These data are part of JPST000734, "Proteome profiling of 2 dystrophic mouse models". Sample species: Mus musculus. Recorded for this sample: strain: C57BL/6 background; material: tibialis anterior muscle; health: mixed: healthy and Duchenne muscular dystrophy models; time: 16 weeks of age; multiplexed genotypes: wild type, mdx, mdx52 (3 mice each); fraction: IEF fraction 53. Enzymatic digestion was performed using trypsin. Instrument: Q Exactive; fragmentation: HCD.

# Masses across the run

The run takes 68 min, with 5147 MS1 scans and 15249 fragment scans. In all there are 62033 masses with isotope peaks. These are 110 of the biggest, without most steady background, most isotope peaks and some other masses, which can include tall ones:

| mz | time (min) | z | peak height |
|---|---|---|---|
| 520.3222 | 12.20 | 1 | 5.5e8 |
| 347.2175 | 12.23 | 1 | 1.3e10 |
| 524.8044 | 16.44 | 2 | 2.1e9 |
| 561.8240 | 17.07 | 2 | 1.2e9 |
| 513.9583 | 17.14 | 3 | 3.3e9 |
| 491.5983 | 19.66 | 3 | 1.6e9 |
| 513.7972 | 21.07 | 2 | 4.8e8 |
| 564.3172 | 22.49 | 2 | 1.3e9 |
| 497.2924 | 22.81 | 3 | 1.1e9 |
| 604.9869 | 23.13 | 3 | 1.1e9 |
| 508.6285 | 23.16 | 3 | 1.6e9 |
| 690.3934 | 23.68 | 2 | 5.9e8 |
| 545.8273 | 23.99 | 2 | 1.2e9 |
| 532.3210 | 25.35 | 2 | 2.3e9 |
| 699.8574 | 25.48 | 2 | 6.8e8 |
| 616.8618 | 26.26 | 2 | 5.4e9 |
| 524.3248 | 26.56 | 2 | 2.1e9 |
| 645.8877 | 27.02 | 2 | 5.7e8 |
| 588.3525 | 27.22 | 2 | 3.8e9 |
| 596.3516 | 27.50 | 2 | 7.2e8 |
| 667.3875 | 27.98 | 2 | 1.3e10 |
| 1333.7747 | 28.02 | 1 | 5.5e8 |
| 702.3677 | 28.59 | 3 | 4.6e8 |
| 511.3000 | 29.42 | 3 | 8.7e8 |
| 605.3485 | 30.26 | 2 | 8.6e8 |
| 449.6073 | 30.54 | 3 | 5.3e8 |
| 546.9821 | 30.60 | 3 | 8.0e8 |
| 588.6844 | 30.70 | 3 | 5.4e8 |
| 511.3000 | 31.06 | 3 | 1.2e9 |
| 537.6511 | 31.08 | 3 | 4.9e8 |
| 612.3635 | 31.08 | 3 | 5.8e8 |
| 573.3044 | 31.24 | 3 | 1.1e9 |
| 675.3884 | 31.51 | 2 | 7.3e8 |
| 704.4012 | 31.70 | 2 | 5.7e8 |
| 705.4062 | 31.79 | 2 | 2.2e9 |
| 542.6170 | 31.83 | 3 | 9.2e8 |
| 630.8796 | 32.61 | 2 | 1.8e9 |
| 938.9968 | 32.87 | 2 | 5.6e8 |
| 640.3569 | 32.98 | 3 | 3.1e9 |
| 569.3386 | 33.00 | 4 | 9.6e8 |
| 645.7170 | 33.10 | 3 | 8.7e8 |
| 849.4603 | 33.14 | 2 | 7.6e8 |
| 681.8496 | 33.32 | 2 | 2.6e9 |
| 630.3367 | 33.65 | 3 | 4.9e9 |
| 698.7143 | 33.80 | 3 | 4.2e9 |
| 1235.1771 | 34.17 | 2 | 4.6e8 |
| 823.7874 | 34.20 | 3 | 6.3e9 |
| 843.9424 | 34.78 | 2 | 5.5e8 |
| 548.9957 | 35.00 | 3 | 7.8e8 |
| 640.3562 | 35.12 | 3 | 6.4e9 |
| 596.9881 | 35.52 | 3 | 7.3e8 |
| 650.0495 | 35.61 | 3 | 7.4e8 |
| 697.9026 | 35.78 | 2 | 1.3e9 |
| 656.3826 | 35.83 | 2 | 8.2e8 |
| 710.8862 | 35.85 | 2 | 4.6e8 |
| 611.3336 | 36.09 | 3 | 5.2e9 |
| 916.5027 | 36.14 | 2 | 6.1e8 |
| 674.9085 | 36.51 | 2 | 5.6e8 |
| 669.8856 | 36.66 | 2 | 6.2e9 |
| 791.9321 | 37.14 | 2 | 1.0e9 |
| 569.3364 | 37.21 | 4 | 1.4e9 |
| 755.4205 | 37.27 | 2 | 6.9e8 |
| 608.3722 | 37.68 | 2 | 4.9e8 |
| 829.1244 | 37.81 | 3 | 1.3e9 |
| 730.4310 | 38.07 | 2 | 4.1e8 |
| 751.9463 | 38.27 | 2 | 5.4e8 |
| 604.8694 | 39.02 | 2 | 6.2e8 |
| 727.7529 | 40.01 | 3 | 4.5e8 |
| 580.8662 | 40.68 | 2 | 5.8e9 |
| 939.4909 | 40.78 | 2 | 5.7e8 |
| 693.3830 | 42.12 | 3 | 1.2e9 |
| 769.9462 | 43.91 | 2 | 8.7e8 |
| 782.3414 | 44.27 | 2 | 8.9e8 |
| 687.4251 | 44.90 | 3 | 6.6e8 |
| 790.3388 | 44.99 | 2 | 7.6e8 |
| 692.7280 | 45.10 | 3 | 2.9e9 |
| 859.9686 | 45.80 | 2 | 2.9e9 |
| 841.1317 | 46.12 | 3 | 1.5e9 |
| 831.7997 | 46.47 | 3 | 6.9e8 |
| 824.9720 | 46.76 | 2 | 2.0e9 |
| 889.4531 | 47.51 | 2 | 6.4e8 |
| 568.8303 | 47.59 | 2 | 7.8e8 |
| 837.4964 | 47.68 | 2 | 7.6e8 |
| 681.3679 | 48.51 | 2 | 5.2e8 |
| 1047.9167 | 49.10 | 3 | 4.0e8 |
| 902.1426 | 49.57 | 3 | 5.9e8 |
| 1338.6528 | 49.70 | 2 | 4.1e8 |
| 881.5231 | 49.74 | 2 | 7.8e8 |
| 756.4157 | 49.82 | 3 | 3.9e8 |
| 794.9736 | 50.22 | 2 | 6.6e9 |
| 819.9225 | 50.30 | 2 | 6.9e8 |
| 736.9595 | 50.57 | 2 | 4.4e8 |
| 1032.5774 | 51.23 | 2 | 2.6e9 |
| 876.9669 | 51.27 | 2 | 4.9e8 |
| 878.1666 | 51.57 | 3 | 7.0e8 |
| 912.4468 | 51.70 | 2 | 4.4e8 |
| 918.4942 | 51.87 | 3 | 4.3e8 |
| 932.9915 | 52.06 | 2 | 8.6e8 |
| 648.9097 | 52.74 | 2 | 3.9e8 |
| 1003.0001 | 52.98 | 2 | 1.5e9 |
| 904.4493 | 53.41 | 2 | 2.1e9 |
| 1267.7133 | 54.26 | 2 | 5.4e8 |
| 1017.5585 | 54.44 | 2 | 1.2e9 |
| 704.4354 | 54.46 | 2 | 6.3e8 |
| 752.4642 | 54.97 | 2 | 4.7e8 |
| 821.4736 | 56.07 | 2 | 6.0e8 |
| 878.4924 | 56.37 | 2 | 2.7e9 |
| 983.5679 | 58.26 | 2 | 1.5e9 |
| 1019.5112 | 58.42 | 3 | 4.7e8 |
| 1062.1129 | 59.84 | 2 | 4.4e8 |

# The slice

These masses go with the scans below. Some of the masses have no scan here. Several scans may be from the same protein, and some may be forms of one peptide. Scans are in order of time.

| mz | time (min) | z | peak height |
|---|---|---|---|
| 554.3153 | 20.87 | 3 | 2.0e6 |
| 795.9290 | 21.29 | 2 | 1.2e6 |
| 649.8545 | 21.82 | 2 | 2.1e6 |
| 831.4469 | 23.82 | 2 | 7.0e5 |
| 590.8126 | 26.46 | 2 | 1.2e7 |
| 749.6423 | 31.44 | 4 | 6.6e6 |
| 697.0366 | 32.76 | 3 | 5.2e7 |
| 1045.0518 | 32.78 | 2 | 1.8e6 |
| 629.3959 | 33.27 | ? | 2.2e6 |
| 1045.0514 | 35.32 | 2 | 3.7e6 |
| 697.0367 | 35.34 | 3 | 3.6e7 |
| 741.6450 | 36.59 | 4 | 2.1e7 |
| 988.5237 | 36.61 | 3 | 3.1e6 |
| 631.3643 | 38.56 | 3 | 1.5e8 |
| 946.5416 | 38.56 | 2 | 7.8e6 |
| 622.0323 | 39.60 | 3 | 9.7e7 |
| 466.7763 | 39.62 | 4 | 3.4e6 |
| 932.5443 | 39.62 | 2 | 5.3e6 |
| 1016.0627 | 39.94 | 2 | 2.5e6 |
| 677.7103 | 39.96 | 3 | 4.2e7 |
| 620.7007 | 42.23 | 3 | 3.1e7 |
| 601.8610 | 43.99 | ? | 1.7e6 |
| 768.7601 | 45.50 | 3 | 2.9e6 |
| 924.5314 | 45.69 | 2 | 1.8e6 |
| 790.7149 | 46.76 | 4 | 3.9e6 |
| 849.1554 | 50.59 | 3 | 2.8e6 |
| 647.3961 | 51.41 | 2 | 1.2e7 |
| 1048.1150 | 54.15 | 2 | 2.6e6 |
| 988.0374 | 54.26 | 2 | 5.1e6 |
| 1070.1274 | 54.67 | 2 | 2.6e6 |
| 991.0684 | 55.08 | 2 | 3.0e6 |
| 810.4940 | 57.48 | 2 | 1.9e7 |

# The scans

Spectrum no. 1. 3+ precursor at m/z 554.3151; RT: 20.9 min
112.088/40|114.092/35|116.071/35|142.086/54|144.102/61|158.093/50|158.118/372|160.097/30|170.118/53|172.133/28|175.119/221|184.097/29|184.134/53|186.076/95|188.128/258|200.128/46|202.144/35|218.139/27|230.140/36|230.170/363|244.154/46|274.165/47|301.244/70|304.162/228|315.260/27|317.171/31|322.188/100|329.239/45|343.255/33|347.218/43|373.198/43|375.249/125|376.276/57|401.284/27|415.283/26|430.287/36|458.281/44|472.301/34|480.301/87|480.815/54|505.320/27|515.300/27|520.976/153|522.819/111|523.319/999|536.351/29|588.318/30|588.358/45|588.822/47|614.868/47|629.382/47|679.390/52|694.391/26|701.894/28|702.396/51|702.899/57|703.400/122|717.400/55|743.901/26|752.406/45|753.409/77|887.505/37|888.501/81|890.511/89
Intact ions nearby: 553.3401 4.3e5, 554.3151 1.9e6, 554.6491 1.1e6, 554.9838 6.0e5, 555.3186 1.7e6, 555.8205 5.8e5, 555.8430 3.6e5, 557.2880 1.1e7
Putative peptide: (tmt)-IK(tmt)ENK(succ)GEER
Estimated confidence: very low, 35%
Source protein: Hexokinase-2 (Hk2, O08528), if the peptide is right
Ions assigned:
| m/z | ion |
|---|---|
| 112.088 | immonium R-NH3 |
| 158.093 | y1-NH3 |
| 175.119 | y1 |
| 230.170 | intact tag |
| 304.162 | y2 |
| 315.260 | a1 |
| 343.255 | b1 |
| 415.283 | b3++ |
| 472.301 | b4++ |
| 614.868 | b6++ |
| 679.390 | b7++ |

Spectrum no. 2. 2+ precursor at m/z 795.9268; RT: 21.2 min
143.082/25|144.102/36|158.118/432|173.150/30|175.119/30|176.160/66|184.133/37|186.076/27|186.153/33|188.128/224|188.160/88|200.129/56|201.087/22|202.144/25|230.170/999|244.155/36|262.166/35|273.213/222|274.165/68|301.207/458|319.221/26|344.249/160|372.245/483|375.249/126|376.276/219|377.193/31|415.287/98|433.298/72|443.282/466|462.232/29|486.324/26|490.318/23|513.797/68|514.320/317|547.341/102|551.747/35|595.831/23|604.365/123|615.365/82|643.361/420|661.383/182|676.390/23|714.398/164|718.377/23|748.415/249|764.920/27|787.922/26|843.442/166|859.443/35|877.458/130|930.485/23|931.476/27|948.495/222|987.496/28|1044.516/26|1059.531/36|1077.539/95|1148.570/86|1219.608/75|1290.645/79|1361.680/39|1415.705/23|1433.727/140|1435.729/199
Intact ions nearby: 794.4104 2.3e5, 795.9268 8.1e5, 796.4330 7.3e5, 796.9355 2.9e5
Putative peptide: (tmt)-AAAAEAESGGGGGK(tmt)
Estimated confidence: very high, 99%
Source protein: Myosin-1 (Myh1, Q5SX40)
Ions assigned:
| m/z | ion |
|---|---|
| 143.082 | int(AA) |
| 201.087 | int(AE) |
| 230.170 | intact tag |
| 273.213 | a1 |
| 301.207 | b1 |
| 344.249 | a2 |
| 372.245 | b2 |
| 376.276 | y1 |
| 415.287 | a3 |
| 433.298 | y2 |
| 443.282 | b3 |
| 486.324 | a4 |
| 490.318 | y3 |
| 514.320 | b4 |
| 547.341 | y4 |
| 604.365 | y5 |
| 615.365 | a5 |
| 643.361 | b5 |
| 661.383 | y6 |
| 714.398 | b6 |
| 748.415 | y7 |
| 843.442 | b7 |
| 859.443 | y8-H2O |
| 877.458 | y8 |
| 931.476 | y9-NH3 |
| 948.495 | y9 |
| 987.496 | b9 |
| 1044.516 | b10 |
| 1059.531 | y10-H2O |
| 1077.539 | y10 |
| 1148.570 | y11 |
| 1219.608 | y12 |
| 1290.645 | y13 |

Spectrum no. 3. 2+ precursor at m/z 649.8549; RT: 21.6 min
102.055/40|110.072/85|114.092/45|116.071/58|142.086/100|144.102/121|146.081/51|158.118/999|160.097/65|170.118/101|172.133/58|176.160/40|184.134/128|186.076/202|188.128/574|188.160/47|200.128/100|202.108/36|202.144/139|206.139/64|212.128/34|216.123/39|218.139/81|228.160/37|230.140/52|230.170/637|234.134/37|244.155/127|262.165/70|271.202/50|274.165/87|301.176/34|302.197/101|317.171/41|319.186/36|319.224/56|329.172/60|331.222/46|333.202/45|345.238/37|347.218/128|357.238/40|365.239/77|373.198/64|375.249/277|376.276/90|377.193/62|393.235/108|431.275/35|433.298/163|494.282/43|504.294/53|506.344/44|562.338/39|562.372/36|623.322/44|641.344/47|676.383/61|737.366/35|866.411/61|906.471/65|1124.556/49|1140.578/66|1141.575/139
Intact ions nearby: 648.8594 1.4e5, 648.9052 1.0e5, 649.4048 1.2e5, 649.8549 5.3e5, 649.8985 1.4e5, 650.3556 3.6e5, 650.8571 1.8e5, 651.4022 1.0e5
Putative peptide: (tmt)-YTENEGK(tmt)
Estimated confidence: moderate, 80%
Source protein: Heat shock 70 kDa protein 4 (Hspa4, Q61316), if the peptide is right
Ions assigned:
| m/z | ion |
|---|---|
| 102.055 | immonium E |
| 230.170 | intact tag |
| 365.239 | a1 |
| 376.276 | y1 |
| 393.235 | b1 |
| 433.298 | y2 |
| 494.282 | b2 |
| 562.338 | y3 |
| 623.322 | b3 |
| 641.344 | prec-NH3++ |
| 676.383 | y4 |
| 737.366 | b4 |
| 866.411 | b5 |
| 906.471 | y6 |

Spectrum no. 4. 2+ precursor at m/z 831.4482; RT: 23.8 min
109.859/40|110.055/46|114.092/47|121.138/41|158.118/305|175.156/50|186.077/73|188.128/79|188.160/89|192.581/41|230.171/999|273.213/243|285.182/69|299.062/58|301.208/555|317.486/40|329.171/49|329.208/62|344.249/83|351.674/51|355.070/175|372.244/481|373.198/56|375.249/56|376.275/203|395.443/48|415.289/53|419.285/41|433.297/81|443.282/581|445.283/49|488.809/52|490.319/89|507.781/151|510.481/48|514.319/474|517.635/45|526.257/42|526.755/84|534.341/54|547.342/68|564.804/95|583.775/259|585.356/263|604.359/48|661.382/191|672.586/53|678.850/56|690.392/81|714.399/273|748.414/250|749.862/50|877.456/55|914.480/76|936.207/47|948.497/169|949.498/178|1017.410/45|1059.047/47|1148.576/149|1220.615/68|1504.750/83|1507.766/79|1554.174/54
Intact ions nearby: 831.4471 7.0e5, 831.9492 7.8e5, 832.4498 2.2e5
Relative to scan 2, the neutral mass is about 71.04 Da heavier. Recurring here: that scan's y3, y4, y5, y6, y7, y8, y9 and y11. Shifted by that mass: scan 2's b5 to 714.399 (b6 here), b7 to 914.480 (b8 here).
Putative peptide: (tmt)-AAAAAEAESGGGGGK(tmt)
Estimated confidence: very high, 99%
Source protein: Myosin-1 (Myh1, Q5SX40)
Ions assigned:
| m/z | ion |
|---|---|
| 230.171 | intact tag |
| 273.213 | a1 |
| 301.208 | b1 |
| 344.249 | a2 |
| 372.244 | b2 |
| 376.275 | y1 |
| 415.289 | a3 |
| 433.297 | y2 |
| 443.282 | b3 |
| 490.319 | y3 |
| 514.319 | b4 |
| 547.342 | y4 |
| 585.356 | b5 |
| 604.359 | y5 |
| 661.382 | y6 |
| 714.399 | b6 |
| 748.414 | y7 |
| 877.456 | y8 |
| 914.480 | b8 |
| 948.497 | y9 |
| 949.498 | y9 isotope |
| 1148.576 | y11 |

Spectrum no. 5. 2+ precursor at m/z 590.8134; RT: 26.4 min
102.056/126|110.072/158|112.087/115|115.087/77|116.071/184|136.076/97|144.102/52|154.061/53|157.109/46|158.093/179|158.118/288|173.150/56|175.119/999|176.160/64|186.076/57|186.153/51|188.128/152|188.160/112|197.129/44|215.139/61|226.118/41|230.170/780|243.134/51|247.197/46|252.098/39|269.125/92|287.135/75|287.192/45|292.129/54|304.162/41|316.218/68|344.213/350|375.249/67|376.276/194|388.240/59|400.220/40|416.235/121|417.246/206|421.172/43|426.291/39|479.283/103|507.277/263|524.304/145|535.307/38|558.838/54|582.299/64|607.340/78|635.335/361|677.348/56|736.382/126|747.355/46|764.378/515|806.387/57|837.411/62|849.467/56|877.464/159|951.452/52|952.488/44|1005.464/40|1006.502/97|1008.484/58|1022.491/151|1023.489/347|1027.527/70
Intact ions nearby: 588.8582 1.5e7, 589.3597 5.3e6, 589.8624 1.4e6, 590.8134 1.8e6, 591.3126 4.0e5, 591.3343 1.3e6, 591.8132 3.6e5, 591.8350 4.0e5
Putative peptide: (tmt)-NYQELER
Estimated confidence: very high, 99%
Source protein: Selenoprotein M (Selenom, Q8VHC3)
Ions assigned:
| m/z | ion |
|---|---|
| 102.056 | immonium E |
| 112.087 | immonium R-NH3 |
| 136.076 | immonium Y |
| 157.109 | y1-H2O |
| 158.093 | y1-NH3 |
| 175.119 | y1 |
| 215.139 | int(EL-CO) |
| 230.170 | intact tag |
| 243.134 | int(EL) |
| 287.135 | y2-NH3 |
| 292.129 | int(YQ) |
| 304.162 | y2 |
| 316.218 | a1 |
| 344.213 | b1 |
| 400.220 | y3-NH3 |
| 417.246 | y3 |
| 421.172 | int(YQE) |
| 479.283 | a2 |
| 507.277 | b2 |
| 582.299 | prec-NH3++ |
| 607.340 | a3 |
| 635.335 | b3 |
| 736.382 | a4 |
| 747.355 | b4-NH3 |
| 764.378 | b4 |
| 837.411 | y6 |
| 849.467 | a5 |
| 877.464 | b5 |
| 1006.502 | b6 |

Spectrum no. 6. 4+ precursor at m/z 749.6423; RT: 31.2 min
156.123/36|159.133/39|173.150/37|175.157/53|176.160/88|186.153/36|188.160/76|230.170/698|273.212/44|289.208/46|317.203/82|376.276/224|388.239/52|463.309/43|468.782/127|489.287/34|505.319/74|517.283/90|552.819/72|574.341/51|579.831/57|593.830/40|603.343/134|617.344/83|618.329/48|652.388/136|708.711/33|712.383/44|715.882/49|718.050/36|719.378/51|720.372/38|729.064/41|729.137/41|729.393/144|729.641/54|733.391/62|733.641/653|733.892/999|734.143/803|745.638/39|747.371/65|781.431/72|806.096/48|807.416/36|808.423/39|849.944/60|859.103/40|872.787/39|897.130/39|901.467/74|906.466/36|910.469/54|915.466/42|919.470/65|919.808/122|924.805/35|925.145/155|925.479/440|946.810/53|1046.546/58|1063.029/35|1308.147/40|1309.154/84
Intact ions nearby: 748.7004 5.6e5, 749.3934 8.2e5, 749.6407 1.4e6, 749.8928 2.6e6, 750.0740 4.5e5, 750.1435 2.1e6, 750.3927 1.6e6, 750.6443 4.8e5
Putative peptide: (tmt)-SAETEK(tmt)EM(ox)ANM(diox)K(tmt)EEFEK(tmt)
Estimated confidence: high, 90%
Source protein: Myosin-1 (Myh1, Q5SX40)
Ions assigned:
| m/z | ion |
|---|---|
| 230.170 | intact tag |
| 289.208 | a1 |
| 317.203 | b1 |
| 376.276 | y1 |
| 388.239 | b2 |
| 489.287 | a3 |
| 505.319 | y2 |
| 517.283 | b3 |
| 552.819 | b6++ |
| 617.344 | b7++ |
| 618.329 | b4 |
| 652.388 | y3 |
| 715.882 | y7++ |
| 719.378 | a5 |
| 733.641 | prec-CH4SO++++ |
| 733.892 | prec-CH4SO++++ isotope |
| 734.143 | prec-CH4SO++++ 2nd isotope |
| 747.371 | b5 |
| 781.431 | y4 |
| 808.423 | y9++ |
| 910.469 | y5 |

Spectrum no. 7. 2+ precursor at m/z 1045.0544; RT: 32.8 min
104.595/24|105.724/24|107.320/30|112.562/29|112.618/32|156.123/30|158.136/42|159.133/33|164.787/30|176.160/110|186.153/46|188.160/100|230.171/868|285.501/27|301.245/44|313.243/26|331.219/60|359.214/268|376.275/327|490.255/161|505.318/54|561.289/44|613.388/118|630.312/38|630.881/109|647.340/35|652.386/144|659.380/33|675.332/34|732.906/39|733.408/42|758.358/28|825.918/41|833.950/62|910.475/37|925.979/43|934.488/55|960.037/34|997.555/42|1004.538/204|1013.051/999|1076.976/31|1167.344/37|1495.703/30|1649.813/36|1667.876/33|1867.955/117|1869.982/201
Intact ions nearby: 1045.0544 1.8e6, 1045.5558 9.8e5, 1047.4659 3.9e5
Relative to scan 6, this peptide measures about 906.45 Da lighter. Recurring here: that scan's y1, y2, y3 and y5.
Putative peptide: (tmt)-EMANM(ox)K(tmt)EEFEK(tmt)
Estimated confidence: very high, 99%
Source protein: Myosin-1 (Myh1, Q5SX40)
Ions assigned:
| m/z | ion |
|---|---|
| 230.171 | intact tag |
| 331.219 | a1 |
| 359.214 | b1 |
| 376.275 | y1 |
| 490.255 | b2 |
| 505.318 | y2 |
| 561.289 | b3 |
| 647.340 | a4 |
| 652.386 | y3 |
| 675.332 | b4 |
| 910.475 | y5 |
| 1013.051 | prec-CH4SO++ |
| 1649.813 | b10-CH4SO |

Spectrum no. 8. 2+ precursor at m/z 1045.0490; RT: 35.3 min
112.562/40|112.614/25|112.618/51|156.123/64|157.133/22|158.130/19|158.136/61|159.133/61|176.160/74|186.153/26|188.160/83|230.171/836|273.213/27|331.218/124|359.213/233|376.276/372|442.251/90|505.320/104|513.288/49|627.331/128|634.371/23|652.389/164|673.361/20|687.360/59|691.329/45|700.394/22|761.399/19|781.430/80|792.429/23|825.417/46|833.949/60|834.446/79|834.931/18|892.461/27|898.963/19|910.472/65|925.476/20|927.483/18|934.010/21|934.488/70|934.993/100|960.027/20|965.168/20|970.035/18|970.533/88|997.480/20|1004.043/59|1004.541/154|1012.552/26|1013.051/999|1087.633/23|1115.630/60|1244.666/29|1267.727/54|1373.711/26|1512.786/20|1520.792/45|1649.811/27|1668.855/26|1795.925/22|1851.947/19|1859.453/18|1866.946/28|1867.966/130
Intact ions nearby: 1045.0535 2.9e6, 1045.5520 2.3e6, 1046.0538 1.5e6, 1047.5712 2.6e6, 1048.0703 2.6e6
Same precursor as scan 7, but 3 min later. A modification may sit on another residue here, which would move the fragments between the two sites. Shared peaks include that scan's b1, y1, y2, y3 and y5.
Putative peptide: (tmt)-EM(ox)ANMK(tmt)EEFEK(tmt)
Estimated confidence: very high, 99%
Source protein: Myosin-1 (Myh1, Q5SX40)
Ions assigned:
| m/z | ion |
|---|---|
| 230.171 | intact tag |
| 331.218 | a1 |
| 359.213 | b1 |
| 376.276 | y1 |
| 442.251 | b2-CH4SO |
| 505.320 | y2 |
| 513.288 | b3-CH4SO |
| 627.331 | b4-CH4SO |
| 634.371 | y6++ |
| 652.389 | y3 |
| 691.329 | b4 |
| 781.430 | y4 |
| 792.429 | y9++ |
| 892.461 | y5-H2O |
| 910.472 | y5 |
| 1013.051 | prec-CH4SO++ |
| 1115.630 | b6-CH4SO |
| 1244.666 | b7-CH4SO |
| 1267.727 | y6 |
| 1373.711 | b8-CH4SO |
| 1520.792 | b9-CH4SO |

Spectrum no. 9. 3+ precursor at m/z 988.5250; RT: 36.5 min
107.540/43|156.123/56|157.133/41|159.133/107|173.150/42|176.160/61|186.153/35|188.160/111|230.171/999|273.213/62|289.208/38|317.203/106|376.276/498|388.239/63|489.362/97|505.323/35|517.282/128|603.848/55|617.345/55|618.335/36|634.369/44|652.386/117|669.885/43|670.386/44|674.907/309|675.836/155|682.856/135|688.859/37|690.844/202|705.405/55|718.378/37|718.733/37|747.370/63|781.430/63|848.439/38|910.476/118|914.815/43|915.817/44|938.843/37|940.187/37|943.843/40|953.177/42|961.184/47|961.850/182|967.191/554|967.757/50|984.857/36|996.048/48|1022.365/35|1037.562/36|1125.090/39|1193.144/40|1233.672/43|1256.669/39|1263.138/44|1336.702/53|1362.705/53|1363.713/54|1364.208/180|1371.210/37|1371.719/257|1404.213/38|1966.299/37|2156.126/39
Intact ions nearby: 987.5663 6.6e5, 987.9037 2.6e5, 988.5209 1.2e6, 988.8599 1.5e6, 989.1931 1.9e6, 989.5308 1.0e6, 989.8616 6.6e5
Relative to scan 6, this peptide measures about 31.99 Da lighter. Recurring here: scan 6's b4, b5, b7++, y1, y2, y3, y4 and y5.
Putative peptide: (tmt)-SAETEK(tmt)EMANM(ox)K(tmt)EEFEK(tmt)
Estimated confidence: high, 95%
Source protein: Myosin-1 (Myh1, Q5SX40)
Ions assigned:
| m/z | ion |
|---|---|
| 230.171 | intact tag |
| 289.208 | a1 |
| 317.203 | b1 |
| 376.276 | y1 |
| 388.239 | b2 |
| 505.323 | y2 |
| 517.282 | b3 |
| 617.345 | b7++ |
| 618.335 | b4 |
| 634.369 | y6++ |
| 652.386 | y3 |
| 682.856 | b8++ |
| 718.378 | b9++ |
| 747.370 | b5 |
| 781.430 | y4 |
| 910.476 | y5 |
| 967.191 | prec-CH4SO+++ |
| 1233.672 | b7 |

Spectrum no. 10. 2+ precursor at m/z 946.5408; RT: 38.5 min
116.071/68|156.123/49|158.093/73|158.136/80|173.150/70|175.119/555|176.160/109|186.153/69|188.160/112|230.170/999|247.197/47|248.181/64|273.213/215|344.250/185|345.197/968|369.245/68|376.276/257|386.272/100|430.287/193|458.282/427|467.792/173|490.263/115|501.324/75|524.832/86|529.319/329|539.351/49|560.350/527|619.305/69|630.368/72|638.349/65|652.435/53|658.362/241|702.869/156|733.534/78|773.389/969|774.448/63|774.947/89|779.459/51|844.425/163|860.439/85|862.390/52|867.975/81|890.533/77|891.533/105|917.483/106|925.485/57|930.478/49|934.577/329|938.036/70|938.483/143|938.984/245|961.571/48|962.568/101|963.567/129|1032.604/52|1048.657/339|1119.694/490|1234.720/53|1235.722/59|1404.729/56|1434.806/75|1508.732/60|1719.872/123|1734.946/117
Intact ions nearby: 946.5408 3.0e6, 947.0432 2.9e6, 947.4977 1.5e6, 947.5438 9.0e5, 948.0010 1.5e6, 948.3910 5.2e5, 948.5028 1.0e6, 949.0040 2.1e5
Putative peptide: (tmt)-DLAEDAPW(diox)K(tmt)K(tmt)
Estimated confidence: high, 90%
Source protein: Filamin-C (Flnc, Q8VHX6) (or a close relative)
Ions assigned:
| m/z | ion |
|---|---|
| 230.170 | intact tag |
| 345.197 | b1 |
| 376.276 | y1 |
| 430.287 | a2 |
| 458.282 | b2 |
| 501.324 | a3 |
| 529.319 | b3 |
| 560.350 | y5++ |
| 630.368 | a4 |
| 658.362 | b4 |
| 733.534 | y2 |
| 773.389 | b5 |
| 774.448 | y9++ |
| 774.947 | y9++ isotope |
| 844.425 | b6 |
| 934.577 | y3-NH3 |
| 938.036 | prec-NH3++ |
| 1048.657 | y4 |
| 1119.694 | y5 |
| 1234.720 | y6 |
| 1235.722 | y6 isotope |
| 1434.806 | y8 |

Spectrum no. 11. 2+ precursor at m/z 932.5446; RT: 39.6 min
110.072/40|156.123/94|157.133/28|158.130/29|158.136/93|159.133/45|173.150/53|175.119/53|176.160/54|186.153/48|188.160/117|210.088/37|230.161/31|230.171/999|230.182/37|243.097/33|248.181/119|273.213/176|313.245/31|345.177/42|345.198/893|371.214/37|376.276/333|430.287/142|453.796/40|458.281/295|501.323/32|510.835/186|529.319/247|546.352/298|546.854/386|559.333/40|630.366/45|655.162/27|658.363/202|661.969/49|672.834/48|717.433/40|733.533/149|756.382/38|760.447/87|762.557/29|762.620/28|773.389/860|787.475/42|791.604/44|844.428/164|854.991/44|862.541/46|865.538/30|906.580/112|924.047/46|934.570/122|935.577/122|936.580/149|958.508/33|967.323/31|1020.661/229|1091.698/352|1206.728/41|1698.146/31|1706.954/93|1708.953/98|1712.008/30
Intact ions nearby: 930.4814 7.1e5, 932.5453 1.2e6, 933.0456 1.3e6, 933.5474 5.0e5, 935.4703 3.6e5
Relative to scan 10, this peptide measures about 27.99 Da lighter. The peaks in common include scan 10's b1, b2, b3, b4, b5, b6, y1 and y2. Shifted by that mass, divided by the ion's charge: that scan's y4 to 1020.661, y5 to 1091.698, y5++ to 546.352, y6 to 1206.728, y9++ to 760.447.
Putative peptide: (tmt)-DLAEDAPW(kyn)K(tmt)K(tmt)
Estimated confidence: high, 90%
Source protein: Filamin-C (Flnc, Q8VHX6) (or a close relative)
Ions assigned:
| m/z | ion |
|---|---|
| 230.171 | intact tag |
| 345.198 | b1 |
| 376.276 | y1 |
| 430.287 | a2 |
| 458.281 | b2 |
| 501.323 | a3 |
| 529.319 | b3 |
| 546.352 | y5++ |
| 546.854 | y5++ isotope |
| 630.366 | a4 |
| 658.363 | b4 |
| 733.533 | y2 |
| 760.447 | y9++ |
| 773.389 | b5 |
| 844.428 | b6 |
| 906.580 | y3-NH3 |
| 1020.661 | y4 |
| 1091.698 | y5 |
| 1206.728 | y6 |

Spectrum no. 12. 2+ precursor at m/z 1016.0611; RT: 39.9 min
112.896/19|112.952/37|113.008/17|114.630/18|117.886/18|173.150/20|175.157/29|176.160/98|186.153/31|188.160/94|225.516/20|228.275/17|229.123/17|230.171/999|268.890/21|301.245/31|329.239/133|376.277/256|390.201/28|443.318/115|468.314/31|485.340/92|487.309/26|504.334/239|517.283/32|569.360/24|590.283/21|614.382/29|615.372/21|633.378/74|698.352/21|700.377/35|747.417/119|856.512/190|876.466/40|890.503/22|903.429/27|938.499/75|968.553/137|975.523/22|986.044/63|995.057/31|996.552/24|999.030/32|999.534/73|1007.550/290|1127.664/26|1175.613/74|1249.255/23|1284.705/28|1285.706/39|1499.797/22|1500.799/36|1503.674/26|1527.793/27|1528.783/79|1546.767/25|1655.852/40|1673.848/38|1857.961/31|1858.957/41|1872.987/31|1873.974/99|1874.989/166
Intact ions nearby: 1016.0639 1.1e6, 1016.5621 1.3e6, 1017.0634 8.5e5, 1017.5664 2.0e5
Putative peptide: (tmt)-VRELEGE(me)VENEQK(tmt)
Estimated confidence: high, 85%
Source protein: Myosin-1 (Myh1, Q5SX40) (or a close relative)
Ions assigned:
| m/z | ion |
|---|---|
| 230.171 | intact tag |
| 301.245 | a1 |
| 329.239 | b1 |
| 376.277 | y1 |
| 468.314 | b2-NH3 |
| 485.340 | b2 |
| 487.309 | y2-NH3 |
| 504.334 | y2 |
| 614.382 | b3 |
| 615.372 | y3-H2O |
| 633.378 | y3 |
| 700.377 | y10-H2O++ |
| 747.417 | y4 |
| 856.512 | b5 |
| 876.466 | y5 |
| 975.523 | y6 |
| 1007.550 | prec-NH3++ |
| 1175.613 | y8 |
| 1284.705 | b9 |
| 1285.706 | b9 isotope |
| 1499.797 | a11 |
| 1500.799 | a11 isotope |
| 1527.793 | b11 |
| 1528.783 | y11-H2O |
| 1546.767 | y11 |
| 1655.852 | b12 |

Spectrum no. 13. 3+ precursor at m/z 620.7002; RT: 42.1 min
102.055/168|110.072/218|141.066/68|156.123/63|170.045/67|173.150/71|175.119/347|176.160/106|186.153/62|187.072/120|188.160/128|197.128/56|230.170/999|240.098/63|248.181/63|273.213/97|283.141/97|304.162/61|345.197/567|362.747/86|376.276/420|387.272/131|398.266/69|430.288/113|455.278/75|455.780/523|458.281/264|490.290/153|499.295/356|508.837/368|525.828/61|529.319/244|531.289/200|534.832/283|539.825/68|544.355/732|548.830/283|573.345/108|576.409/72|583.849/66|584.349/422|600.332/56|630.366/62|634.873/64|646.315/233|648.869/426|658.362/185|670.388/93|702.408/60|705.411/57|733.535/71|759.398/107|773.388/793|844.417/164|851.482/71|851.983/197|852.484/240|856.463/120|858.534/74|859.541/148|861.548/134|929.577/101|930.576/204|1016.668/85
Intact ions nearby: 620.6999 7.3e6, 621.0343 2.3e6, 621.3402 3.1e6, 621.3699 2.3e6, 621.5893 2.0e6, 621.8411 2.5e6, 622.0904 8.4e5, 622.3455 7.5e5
Relative to scan 11, the neutral mass is about 4.00 Da lighter. The peaks in common include scan 11's b1, b2, b3, b4, b5, y1 and y2. Moved by the same mass, divided by the ion's charge: scan 11's y4 to 1016.668, y5++ to 544.355.
Putative peptide: (tmt)-DLAEDAPWK(tmt)K(tmt)
Estimated confidence: very high, 99%
Source protein: Filamin-C (Flnc, Q8VHX6) (or a close relative)
Ions assigned:
| m/z | ion |
|---|---|
| 102.055 | immonium E |
| 230.170 | intact tag |
| 345.197 | b1 |
| 376.276 | y1 |
| 430.288 | a2 |
| 458.281 | b2 |
| 508.837 | y4++ |
| 529.319 | b3 |
| 544.355 | y5++ |
| 630.366 | a4 |
| 658.362 | b4 |
| 733.535 | y2 |
| 773.388 | b5 |
| 1016.668 | y4 |

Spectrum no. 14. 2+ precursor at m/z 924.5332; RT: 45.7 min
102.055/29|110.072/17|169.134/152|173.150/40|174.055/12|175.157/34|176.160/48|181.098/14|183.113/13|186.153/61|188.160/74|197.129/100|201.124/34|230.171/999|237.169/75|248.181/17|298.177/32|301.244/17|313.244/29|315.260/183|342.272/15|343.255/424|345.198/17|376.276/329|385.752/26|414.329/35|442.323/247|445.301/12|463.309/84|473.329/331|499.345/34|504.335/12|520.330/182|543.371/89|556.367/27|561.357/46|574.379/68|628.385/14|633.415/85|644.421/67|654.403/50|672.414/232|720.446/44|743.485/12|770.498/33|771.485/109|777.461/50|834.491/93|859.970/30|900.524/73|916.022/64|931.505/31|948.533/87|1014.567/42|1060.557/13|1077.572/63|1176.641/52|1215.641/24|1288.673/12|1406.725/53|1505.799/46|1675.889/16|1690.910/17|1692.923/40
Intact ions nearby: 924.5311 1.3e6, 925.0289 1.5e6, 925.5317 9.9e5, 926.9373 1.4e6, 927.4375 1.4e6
Putative peptide: (tmt)-LVTEVENGGSLGSK(tmt)
Estimated confidence: very high, 99%
Source protein: Pyruvate kinase PKM (Pkm, P52480)
Ions assigned:
| m/z | ion |
|---|---|
| 102.055 | immonium E |
| 183.113 | int(VT-H2O) |
| 201.124 | int(VT) |
| 230.171 | intact tag |
| 315.260 | a1 |
| 343.255 | b1 |
| 376.276 | y1 |
| 414.329 | a2 |
| 442.323 | b2 |
| 445.301 | y2-H2O |
| 463.309 | y2 |
| 520.330 | y3 |
| 543.371 | b3 |
| 633.415 | y4 |
| 644.421 | a4 |
| 654.403 | b4-H2O |
| 672.414 | b4 |
| 720.446 | y5 |
| 743.485 | a5 |
| 771.485 | b5 |
| 777.461 | y6 |
| 834.491 | y7 |
| 900.524 | b6 |
| 916.022 | prec-NH3++ |
| 931.505 | y8-NH3 |
| 948.533 | y8 |
| 1014.567 | b7 |
| 1060.557 | y9-NH3 |
| 1077.572 | y9 |
| 1176.641 | y10 |
| 1215.641 | b10 |
| 1406.725 | y12 |
| 1505.799 | y13 |

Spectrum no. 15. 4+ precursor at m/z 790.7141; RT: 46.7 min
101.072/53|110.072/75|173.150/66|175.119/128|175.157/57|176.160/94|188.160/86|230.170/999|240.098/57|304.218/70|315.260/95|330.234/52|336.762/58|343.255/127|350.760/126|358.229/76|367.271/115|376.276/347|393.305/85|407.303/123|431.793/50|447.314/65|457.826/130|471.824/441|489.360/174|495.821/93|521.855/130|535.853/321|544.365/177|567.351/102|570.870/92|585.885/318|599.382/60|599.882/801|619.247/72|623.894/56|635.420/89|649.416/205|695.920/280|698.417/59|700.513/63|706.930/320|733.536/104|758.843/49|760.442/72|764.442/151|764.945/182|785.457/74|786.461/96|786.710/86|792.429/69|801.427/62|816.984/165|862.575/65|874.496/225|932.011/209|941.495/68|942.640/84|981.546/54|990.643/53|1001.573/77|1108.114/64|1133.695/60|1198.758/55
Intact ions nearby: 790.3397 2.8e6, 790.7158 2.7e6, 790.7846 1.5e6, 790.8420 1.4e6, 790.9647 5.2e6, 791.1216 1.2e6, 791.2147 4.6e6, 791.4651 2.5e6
Putative peptide: (tmt)-IK(tmt)LEQQVDDLEGSLE(me)QEK(tmt)K(tmt)
Estimated confidence: high, 90%
Source protein: Myosin-1 (Myh1, Q5SX40) (or a close relative)
Ions assigned:
| m/z | ion |
|---|---|
| 101.072 | immonium Q |
| 230.170 | intact tag |
| 315.260 | a1 |
| 343.255 | b1 |
| 350.760 | b2++ |
| 367.271 | y2++ |
| 376.276 | y1 |
| 407.303 | b3++ |
| 431.793 | y3++ |
| 471.824 | b4++ |
| 495.821 | y4++ |
| 535.853 | b5++ |
| 567.351 | y5++ |
| 599.882 | b6++ |
| 623.894 | y6++ |
| 649.416 | b7++ |
| 695.920 | y8++ |
| 698.417 | b8-NH3++ |
| 700.513 | b2 |
| 706.930 | b8++ |
| 733.536 | y2 |
| 760.442 | y9++ |
| 764.442 | b9++ |
| 764.945 | b9++ isotope |
| 786.461 | prec-NH3++++ |
| 786.710 | prec-NH3++++ isotope |
| 816.984 | y10++ |
| 862.575 | y3 |
| 874.496 | y11++ |
| 932.011 | y12++ |
| 942.640 | b4 |
| 981.546 | y13++ |
| 990.643 | y4 |
| 1133.695 | y5 |
| 1198.758 | b6 |

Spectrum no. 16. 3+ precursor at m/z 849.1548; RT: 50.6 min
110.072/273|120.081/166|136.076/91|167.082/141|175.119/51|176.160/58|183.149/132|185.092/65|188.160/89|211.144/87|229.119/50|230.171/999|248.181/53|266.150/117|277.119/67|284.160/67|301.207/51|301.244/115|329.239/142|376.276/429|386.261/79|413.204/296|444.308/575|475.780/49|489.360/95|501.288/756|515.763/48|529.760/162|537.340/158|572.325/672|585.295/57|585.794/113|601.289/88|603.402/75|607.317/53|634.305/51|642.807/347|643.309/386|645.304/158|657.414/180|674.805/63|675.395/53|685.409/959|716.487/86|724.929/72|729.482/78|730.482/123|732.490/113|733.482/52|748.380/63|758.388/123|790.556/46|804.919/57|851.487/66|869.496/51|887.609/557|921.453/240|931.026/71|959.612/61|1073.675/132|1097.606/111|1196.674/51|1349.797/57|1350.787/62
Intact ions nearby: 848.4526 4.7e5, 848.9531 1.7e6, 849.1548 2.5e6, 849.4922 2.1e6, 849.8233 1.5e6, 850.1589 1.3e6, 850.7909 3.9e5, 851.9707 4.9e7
Putative peptide: (tmt)-VGDAIPSVEVFEGEPGK(tmt)K(tmt)
Estimated confidence: very high, 99%
Source protein: Peroxiredoxin-5, mitochondrial (Prdx5, P99029)
Ions assigned:
| m/z | ion |
|---|---|
| 120.081 | immonium F |
| 167.082 | int(PS-H2O) |
| 183.149 | int(IP-CO) |
| 185.092 | int(PS) |
| 211.144 | int(IP) |
| 229.119 | int(VE) |
| 230.171 | intact tag |
| 266.150 | int(PSV-H2O) |
| 277.119 | int(FE) |
| 284.160 | int(PSV) |
| 301.244 | a1 |
| 329.239 | b1 |
| 376.276 | y1 |
| 386.261 | b2 |
| 413.204 | int(PSVE) |
| 444.308 | y4++ |
| 501.288 | b3 |
| 537.340 | y6++ |
| 572.325 | b4 |
| 657.414 | a5 |
| 675.395 | y8++ |
| 685.409 | b5 |
| 724.929 | y9++ |
| 790.556 | y3 |
| 851.487 | b7-H2O |
| 869.496 | b7 |
| 887.609 | y4 |
| 931.026 | y13++ |
| 1073.675 | y6 |
| 1097.606 | b9 |
| 1196.674 | b10 |
| 1349.797 | y8 |

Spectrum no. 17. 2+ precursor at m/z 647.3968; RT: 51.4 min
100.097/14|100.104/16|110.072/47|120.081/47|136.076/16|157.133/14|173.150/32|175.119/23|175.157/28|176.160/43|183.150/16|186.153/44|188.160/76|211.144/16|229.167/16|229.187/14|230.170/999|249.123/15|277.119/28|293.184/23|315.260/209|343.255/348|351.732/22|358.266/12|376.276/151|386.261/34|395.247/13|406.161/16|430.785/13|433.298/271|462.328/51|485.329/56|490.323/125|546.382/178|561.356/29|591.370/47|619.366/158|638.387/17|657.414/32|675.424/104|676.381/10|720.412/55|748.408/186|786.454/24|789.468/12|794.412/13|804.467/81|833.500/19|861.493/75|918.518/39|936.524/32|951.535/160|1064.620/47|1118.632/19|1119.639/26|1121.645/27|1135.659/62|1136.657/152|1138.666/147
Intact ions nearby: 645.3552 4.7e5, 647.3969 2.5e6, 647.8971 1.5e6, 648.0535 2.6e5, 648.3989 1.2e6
Putative peptide: (tmt)-LFEELGK(tmt)
Estimated confidence: very high, 99%
Source protein: Heat shock 70 kDa protein 4 (Hspa4, Q61316) (or a close relative)
Ions assigned:
| m/z | ion |
|---|---|
| 120.081 | immonium F |
| 230.170 | intact tag |
| 249.123 | int(FE-CO) |
| 277.119 | int(FE) |
| 315.260 | a1 |
| 343.255 | b1 |
| 358.266 | y1-H2O |
| 376.276 | y1 |
| 406.161 | int(FEE) |
| 433.298 | y2 |
| 462.328 | a2 |
| 490.323 | b2 |
| 546.382 | y3 |
| 591.370 | a3 |
| 619.366 | b3 |
| 638.387 | prec-H2O++ |
| 657.414 | y4-H2O |
| 675.424 | y4 |
| 720.412 | a4 |
| 748.408 | b4 |
| 786.454 | y5-H2O |
| 804.467 | y5 |
| 833.500 | a5 |
| 861.493 | b5 |
| 918.518 | b6 |
| 951.535 | y6 |

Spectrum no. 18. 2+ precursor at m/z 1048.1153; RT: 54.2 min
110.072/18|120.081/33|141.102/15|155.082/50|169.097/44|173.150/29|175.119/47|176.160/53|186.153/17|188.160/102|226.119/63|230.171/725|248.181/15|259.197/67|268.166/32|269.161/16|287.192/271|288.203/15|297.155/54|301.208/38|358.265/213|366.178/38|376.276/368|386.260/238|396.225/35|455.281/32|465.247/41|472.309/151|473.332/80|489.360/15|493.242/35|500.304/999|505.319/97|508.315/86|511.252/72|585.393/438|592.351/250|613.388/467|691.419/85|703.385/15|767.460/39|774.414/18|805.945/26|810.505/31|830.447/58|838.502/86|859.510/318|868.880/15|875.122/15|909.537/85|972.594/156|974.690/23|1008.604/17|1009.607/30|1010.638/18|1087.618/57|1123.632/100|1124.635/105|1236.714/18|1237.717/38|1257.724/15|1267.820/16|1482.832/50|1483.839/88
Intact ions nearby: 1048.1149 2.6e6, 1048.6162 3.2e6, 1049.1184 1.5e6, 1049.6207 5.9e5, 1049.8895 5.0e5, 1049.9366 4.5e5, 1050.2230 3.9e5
Putative peptide: (tmt)-GVNLPGAAVDLPAVSEK(tmt)
Estimated confidence: very high, 99%
Source protein: Pyruvate kinase PKM (Pkm, P52480)
Ions assigned:
| m/z | ion |
|---|---|
| 141.102 | int(PA-CO) |
| 155.082 | int(PG) |
| 169.097 | int(PA) |
| 226.119 | int(PGA) |
| 230.171 | intact tag |
| 259.197 | a1 |
| 268.166 | int(LPG) |
| 287.192 | b1 |
| 297.155 | int(PGAA) |
| 358.265 | a2 |
| 376.276 | y1 |
| 386.260 | b2 |
| 396.225 | int(PGAAV) |
| 472.309 | a3 |
| 500.304 | b3 |
| 505.319 | y2 |
| 511.252 | int(PGAAVD) |
| 585.393 | a4 |
| 592.351 | y3 |
| 613.388 | b4 |
| 691.419 | y4 |
| 767.460 | b6 |
| 810.505 | a7 |
| 838.502 | b7 |
| 859.510 | y6 |
| 909.537 | b8 |
| 972.594 | y7 |
| 1008.604 | b9 |
| 1087.618 | y8 |
| 1123.632 | b10 |
| 1124.635 | b10 isotope |
| 1236.714 | b11 |
| 1257.724 | y10 |
| 1482.832 | y13 |
| 1483.839 | y13 isotope |

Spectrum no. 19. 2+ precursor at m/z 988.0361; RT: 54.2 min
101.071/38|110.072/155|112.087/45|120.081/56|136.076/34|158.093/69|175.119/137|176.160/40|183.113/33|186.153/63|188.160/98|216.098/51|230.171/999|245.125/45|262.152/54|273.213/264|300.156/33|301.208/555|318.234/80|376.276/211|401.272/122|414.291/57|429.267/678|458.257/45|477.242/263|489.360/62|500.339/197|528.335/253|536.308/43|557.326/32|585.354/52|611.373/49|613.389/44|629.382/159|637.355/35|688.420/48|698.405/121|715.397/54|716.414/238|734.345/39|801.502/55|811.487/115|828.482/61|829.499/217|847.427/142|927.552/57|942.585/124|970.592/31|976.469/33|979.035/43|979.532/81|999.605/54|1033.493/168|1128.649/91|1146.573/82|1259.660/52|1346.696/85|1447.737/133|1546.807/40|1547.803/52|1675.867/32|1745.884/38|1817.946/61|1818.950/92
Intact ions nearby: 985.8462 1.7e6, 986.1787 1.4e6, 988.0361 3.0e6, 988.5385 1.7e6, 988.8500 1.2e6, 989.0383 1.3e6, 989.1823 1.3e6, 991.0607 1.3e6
Putative peptide: (tmt)-AQVTSLLGELQESQSR
Estimated confidence: very high, 99%
Source protein: NF-kappa-B essential modulator (Ikbkg, O88522)
Ions assigned:
| m/z | ion |
|---|---|
| 101.071 | immonium Q |
| 112.087 | immonium R-NH3 |
| 158.093 | y1-NH3 |
| 175.119 | y1 |
| 216.098 | int(SQ) |
| 230.171 | intact tag |
| 245.125 | y2-NH3 |
| 262.152 | y2 |
| 273.213 | a1 |
| 300.156 | int(LGE) |
| 301.208 | b1 |
| 401.272 | a2 |
| 429.267 | b2 |
| 477.242 | y4 |
| 500.339 | a3 |
| 528.335 | b3 |
| 611.373 | b4-H2O |
| 629.382 | b4 |
| 688.420 | a5 |
| 698.405 | b5-H2O |
| 716.414 | b5 |
| 734.345 | y6 |
| 801.502 | a6 |
| 811.487 | b6-H2O |
| 829.499 | b6 |
| 847.427 | y7 |
| 942.585 | b7 |
| 976.469 | y8 |
| 979.035 | prec-H2O++ |
| 979.532 | prec-NH3++ |
| 999.605 | b8 |
| 1033.493 | y9 |
| 1128.649 | b9 |
| 1146.573 | y10 |
| 1259.660 | y11 |
| 1346.696 | y12 |
| 1447.737 | y13 |
| 1546.807 | y14 |
| 1547.803 | y14 isotope |

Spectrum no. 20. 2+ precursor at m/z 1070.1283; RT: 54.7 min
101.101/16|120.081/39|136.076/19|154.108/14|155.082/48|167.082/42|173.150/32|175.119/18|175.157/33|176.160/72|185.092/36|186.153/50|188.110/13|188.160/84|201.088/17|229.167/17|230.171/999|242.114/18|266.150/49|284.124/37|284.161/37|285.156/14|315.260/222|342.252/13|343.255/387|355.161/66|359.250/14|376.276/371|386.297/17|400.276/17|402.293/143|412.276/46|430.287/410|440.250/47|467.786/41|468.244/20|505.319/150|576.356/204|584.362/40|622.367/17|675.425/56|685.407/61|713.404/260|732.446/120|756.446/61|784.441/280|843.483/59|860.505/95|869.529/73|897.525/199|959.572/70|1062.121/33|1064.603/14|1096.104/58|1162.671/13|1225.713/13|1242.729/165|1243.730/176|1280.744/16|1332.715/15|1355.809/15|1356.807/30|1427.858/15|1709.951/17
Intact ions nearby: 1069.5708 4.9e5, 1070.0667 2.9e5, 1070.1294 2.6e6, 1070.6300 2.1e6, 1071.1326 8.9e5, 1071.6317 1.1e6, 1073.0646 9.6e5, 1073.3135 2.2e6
Putative peptide: (tmt)-LSPGEALPSVVQGVAEK(tmt)
Estimated confidence: very high, 99%
Source protein: Tensin-2 (Tns2, Q8CGB6)
Ions assigned:
| m/z | ion |
|---|---|
| 155.082 | int(PG) |
| 167.082 | int(SP-H2O) |
| 185.092 | int(SP) |
| 201.088 | int(EA) |
| 230.171 | intact tag |
| 242.114 | int(SPG) |
| 266.150 | int(PSV-H2O) |
| 284.124 | int(PGE) |
| 284.161 | int(PSV) |
| 285.156 | int(VQG) |
| 315.260 | a1 |
| 343.255 | b1 |
| 355.161 | int(PGEA) |
| 359.250 | y1-NH3 |
| 376.276 | y1 |
| 402.293 | a2 |
| 412.276 | b2-H2O |
| 430.287 | b2 |
| 468.244 | int(PGEAL) |
| 505.319 | y2 |
| 576.356 | y3 |
| 584.362 | b4 |
| 675.425 | y4 |
| 685.407 | a5 |
| 713.404 | b5 |
| 732.446 | y5 |
| 756.446 | a6 |
| 784.441 | b6 |
| 843.483 | y6-NH3 |
| 860.505 | y6 |
| 869.529 | a7 |
| 897.525 | b7 |
| 959.572 | y7 |
| 1162.671 | b10-H2O |
| 1242.729 | y10 |
| 1243.730 | y10 isotope |
| 1355.809 | y11 |
| 1709.951 | y15 |

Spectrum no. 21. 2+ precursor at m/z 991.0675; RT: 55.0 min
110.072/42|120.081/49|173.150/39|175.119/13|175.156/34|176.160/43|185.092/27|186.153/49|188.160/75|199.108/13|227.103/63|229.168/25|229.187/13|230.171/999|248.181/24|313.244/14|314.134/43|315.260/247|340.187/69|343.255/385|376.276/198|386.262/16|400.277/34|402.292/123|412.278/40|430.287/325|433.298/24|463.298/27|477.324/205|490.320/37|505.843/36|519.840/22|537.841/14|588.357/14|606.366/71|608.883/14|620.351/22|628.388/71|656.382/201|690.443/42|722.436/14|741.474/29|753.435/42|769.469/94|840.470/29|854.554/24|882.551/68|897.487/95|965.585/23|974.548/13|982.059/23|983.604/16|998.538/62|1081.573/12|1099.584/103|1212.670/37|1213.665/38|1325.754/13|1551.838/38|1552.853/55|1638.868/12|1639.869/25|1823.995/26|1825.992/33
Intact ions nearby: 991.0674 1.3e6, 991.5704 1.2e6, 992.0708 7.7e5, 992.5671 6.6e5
Putative peptide: (tmt)-LSPELLTTGSFETK(tmt)
Estimated confidence: very high, 99%
Source protein: Hexokinase-2 (Hk2, O08528)
Ions assigned:
| m/z | ion |
|---|---|
| 120.081 | immonium F |
| 185.092 | int(SP) |
| 199.108 | int(PE-CO) |
| 227.103 | int(PE) |
| 230.171 | intact tag |
| 314.134 | int(SPE) |
| 315.260 | a1 |
| 340.187 | int(PEL) |
| 343.255 | b1 |
| 376.276 | y1 |
| 402.292 | a2 |
| 412.278 | b2-H2O |
| 430.287 | b2 |
| 477.324 | y2 |
| 588.357 | y3-H2O |
| 606.366 | y3 |
| 628.388 | a4 |
| 656.382 | b4 |
| 741.474 | a5 |
| 753.435 | y4 |
| 769.469 | b5 |
| 840.470 | y5 |
| 854.554 | a6 |
| 882.551 | b6 |
| 897.487 | y6 |
| 965.585 | b7-H2O |
| 982.059 | prec-H2O++ |
| 983.604 | b7 |
| 998.538 | y7 |
| 1081.573 | y8-H2O |
| 1099.584 | y8 |
| 1212.670 | y9 |
| 1213.665 | y9 isotope |
| 1325.754 | y10 |
| 1551.838 | y12 |
| 1552.853 | y12 isotope |
| 1638.868 | y13 |

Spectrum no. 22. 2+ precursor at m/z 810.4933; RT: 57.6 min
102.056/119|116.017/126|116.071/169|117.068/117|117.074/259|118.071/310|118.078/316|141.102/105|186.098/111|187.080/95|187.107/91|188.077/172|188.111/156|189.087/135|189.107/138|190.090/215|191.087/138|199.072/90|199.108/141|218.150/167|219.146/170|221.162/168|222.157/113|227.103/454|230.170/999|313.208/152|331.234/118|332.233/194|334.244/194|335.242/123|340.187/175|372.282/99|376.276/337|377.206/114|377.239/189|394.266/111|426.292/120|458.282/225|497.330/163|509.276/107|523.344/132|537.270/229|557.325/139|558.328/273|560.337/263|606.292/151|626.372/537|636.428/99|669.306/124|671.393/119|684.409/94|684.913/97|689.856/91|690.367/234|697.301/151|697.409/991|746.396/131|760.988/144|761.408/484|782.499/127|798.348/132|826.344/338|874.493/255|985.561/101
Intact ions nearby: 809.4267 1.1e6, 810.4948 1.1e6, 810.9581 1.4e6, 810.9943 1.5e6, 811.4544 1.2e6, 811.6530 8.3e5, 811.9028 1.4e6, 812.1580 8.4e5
Putative peptide: (tmt)-K(succ)VNLAELFK(tmt)
Estimated confidence: low, 40%
Source protein: Peroxiredoxin-5, mitochondrial (Prdx5, P99029), if the peptide is right
Ions assigned:
| m/z | ion |
|---|---|
| 102.056 | immonium E |
| 230.170 | intact tag |
| 376.276 | y1 |
| 458.282 | b1 |
| 523.344 | y2 |
| 636.428 | y3 |
| 671.393 | b3 |

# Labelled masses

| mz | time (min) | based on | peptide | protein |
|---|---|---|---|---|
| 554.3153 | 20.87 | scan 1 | (tmt)-IK(tmt)ENK(succ)GEER (only a guess) | Hk2, if the peptide is right |
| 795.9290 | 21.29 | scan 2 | (tmt)-AAAAEAESGGGGGK(tmt) | Myh1 |
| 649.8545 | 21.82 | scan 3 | (tmt)-YTENEGK(tmt) (uncertain) | Hspa4, if the peptide is right |
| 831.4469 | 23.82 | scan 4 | (tmt)-AAAAAEAESGGGGGK(tmt) | Myh1 |
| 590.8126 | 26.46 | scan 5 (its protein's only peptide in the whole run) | (tmt)-NYQELER | Selenom (rests on one peptide) |
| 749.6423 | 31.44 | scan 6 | (tmt)-SAETEK(tmt)EM(ox)ANM(diox)K(tmt)EEFEK(tmt) | Myh1 |
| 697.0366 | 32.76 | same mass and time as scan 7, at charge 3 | (tmt)-EMANM(ox)K(tmt)EEFEK(tmt) | Myh1 |
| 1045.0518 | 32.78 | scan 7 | (tmt)-EMANM(ox)K(tmt)EEFEK(tmt) | Myh1 |
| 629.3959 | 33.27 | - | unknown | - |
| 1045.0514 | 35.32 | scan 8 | (tmt)-EM(ox)ANMK(tmt)EEFEK(tmt) | Myh1 |
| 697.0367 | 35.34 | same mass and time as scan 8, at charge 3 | (tmt)-EM(ox)ANMK(tmt)EEFEK(tmt) | Myh1 |
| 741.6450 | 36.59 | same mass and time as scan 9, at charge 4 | (tmt)-SAETEK(tmt)EMANM(ox)K(tmt)EEFEK(tmt) | Myh1 |
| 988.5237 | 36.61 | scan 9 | (tmt)-SAETEK(tmt)EMANM(ox)K(tmt)EEFEK(tmt) | Myh1 |
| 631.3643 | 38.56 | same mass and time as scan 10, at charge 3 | (tmt)-DLAEDAPW(diox)K(tmt)K(tmt) | Flnc (or a close relative) |
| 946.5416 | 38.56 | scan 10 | (tmt)-DLAEDAPW(diox)K(tmt)K(tmt) | Flnc (or a close relative) |
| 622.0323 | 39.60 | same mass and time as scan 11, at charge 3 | (tmt)-DLAEDAPW(kyn)K(tmt)K(tmt) | Flnc (or a close relative) |
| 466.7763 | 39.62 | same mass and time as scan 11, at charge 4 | (tmt)-DLAEDAPW(kyn)K(tmt)K(tmt) | Flnc (or a close relative) |
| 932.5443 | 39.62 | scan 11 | (tmt)-DLAEDAPW(kyn)K(tmt)K(tmt) | Flnc (or a close relative) |
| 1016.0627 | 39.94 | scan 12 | (tmt)-VRELEGE(me)VENEQK(tmt) | Myh1 (or a close relative) |
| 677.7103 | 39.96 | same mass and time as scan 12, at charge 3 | (tmt)-VRELEGE(me)VENEQK(tmt) | Myh1 (or a close relative) |
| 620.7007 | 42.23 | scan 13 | (tmt)-DLAEDAPWK(tmt)K(tmt) | Flnc (or a close relative) |
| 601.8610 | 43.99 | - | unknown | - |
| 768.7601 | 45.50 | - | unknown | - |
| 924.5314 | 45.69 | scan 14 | (tmt)-LVTEVENGGSLGSK(tmt) | Pkm |
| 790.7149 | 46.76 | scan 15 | (tmt)-IK(tmt)LEQQVDDLEGSLE(me)QEK(tmt)K(tmt) | Myh1 (or a close relative) |
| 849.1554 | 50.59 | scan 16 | (tmt)-VGDAIPSVEVFEGEPGK(tmt)K(tmt) | Prdx5 |
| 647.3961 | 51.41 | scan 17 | (tmt)-LFEELGK(tmt) | Hspa4 (or a close relative) |
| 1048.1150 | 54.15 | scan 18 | (tmt)-GVNLPGAAVDLPAVSEK(tmt) | Pkm |
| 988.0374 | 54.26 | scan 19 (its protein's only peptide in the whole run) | (tmt)-AQVTSLLGELQESQSR | Ikbkg (rests on one peptide) |
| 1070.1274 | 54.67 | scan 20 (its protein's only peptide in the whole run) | (tmt)-LSPGEALPSVVQGVAEK(tmt) | Tns2 (rests on one peptide) |
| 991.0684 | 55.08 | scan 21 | (tmt)-LSPELLTTGSFETK(tmt) | Hk2 |
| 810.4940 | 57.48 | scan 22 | (tmt)-K(succ)VNLAELFK(tmt) (only a guess) | Prdx5, if the peptide is right |

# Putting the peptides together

- Scans 2, 4, 6, 7, 8, 9, 12 and 15: 6 peptides of Myosin-1 (Myh1, Q5SX40). These scans cover residues 627-641, 849-865, 1032-1050 and 1826-1838 of its 1942 residues. 2 of the peptides could also come from a close relative.
- Scans 14 and 18: 2 peptides of Pyruvate kinase PKM (Pkm, P52480). These scans cover residues 193-206 and 208-224 of its 531 residues.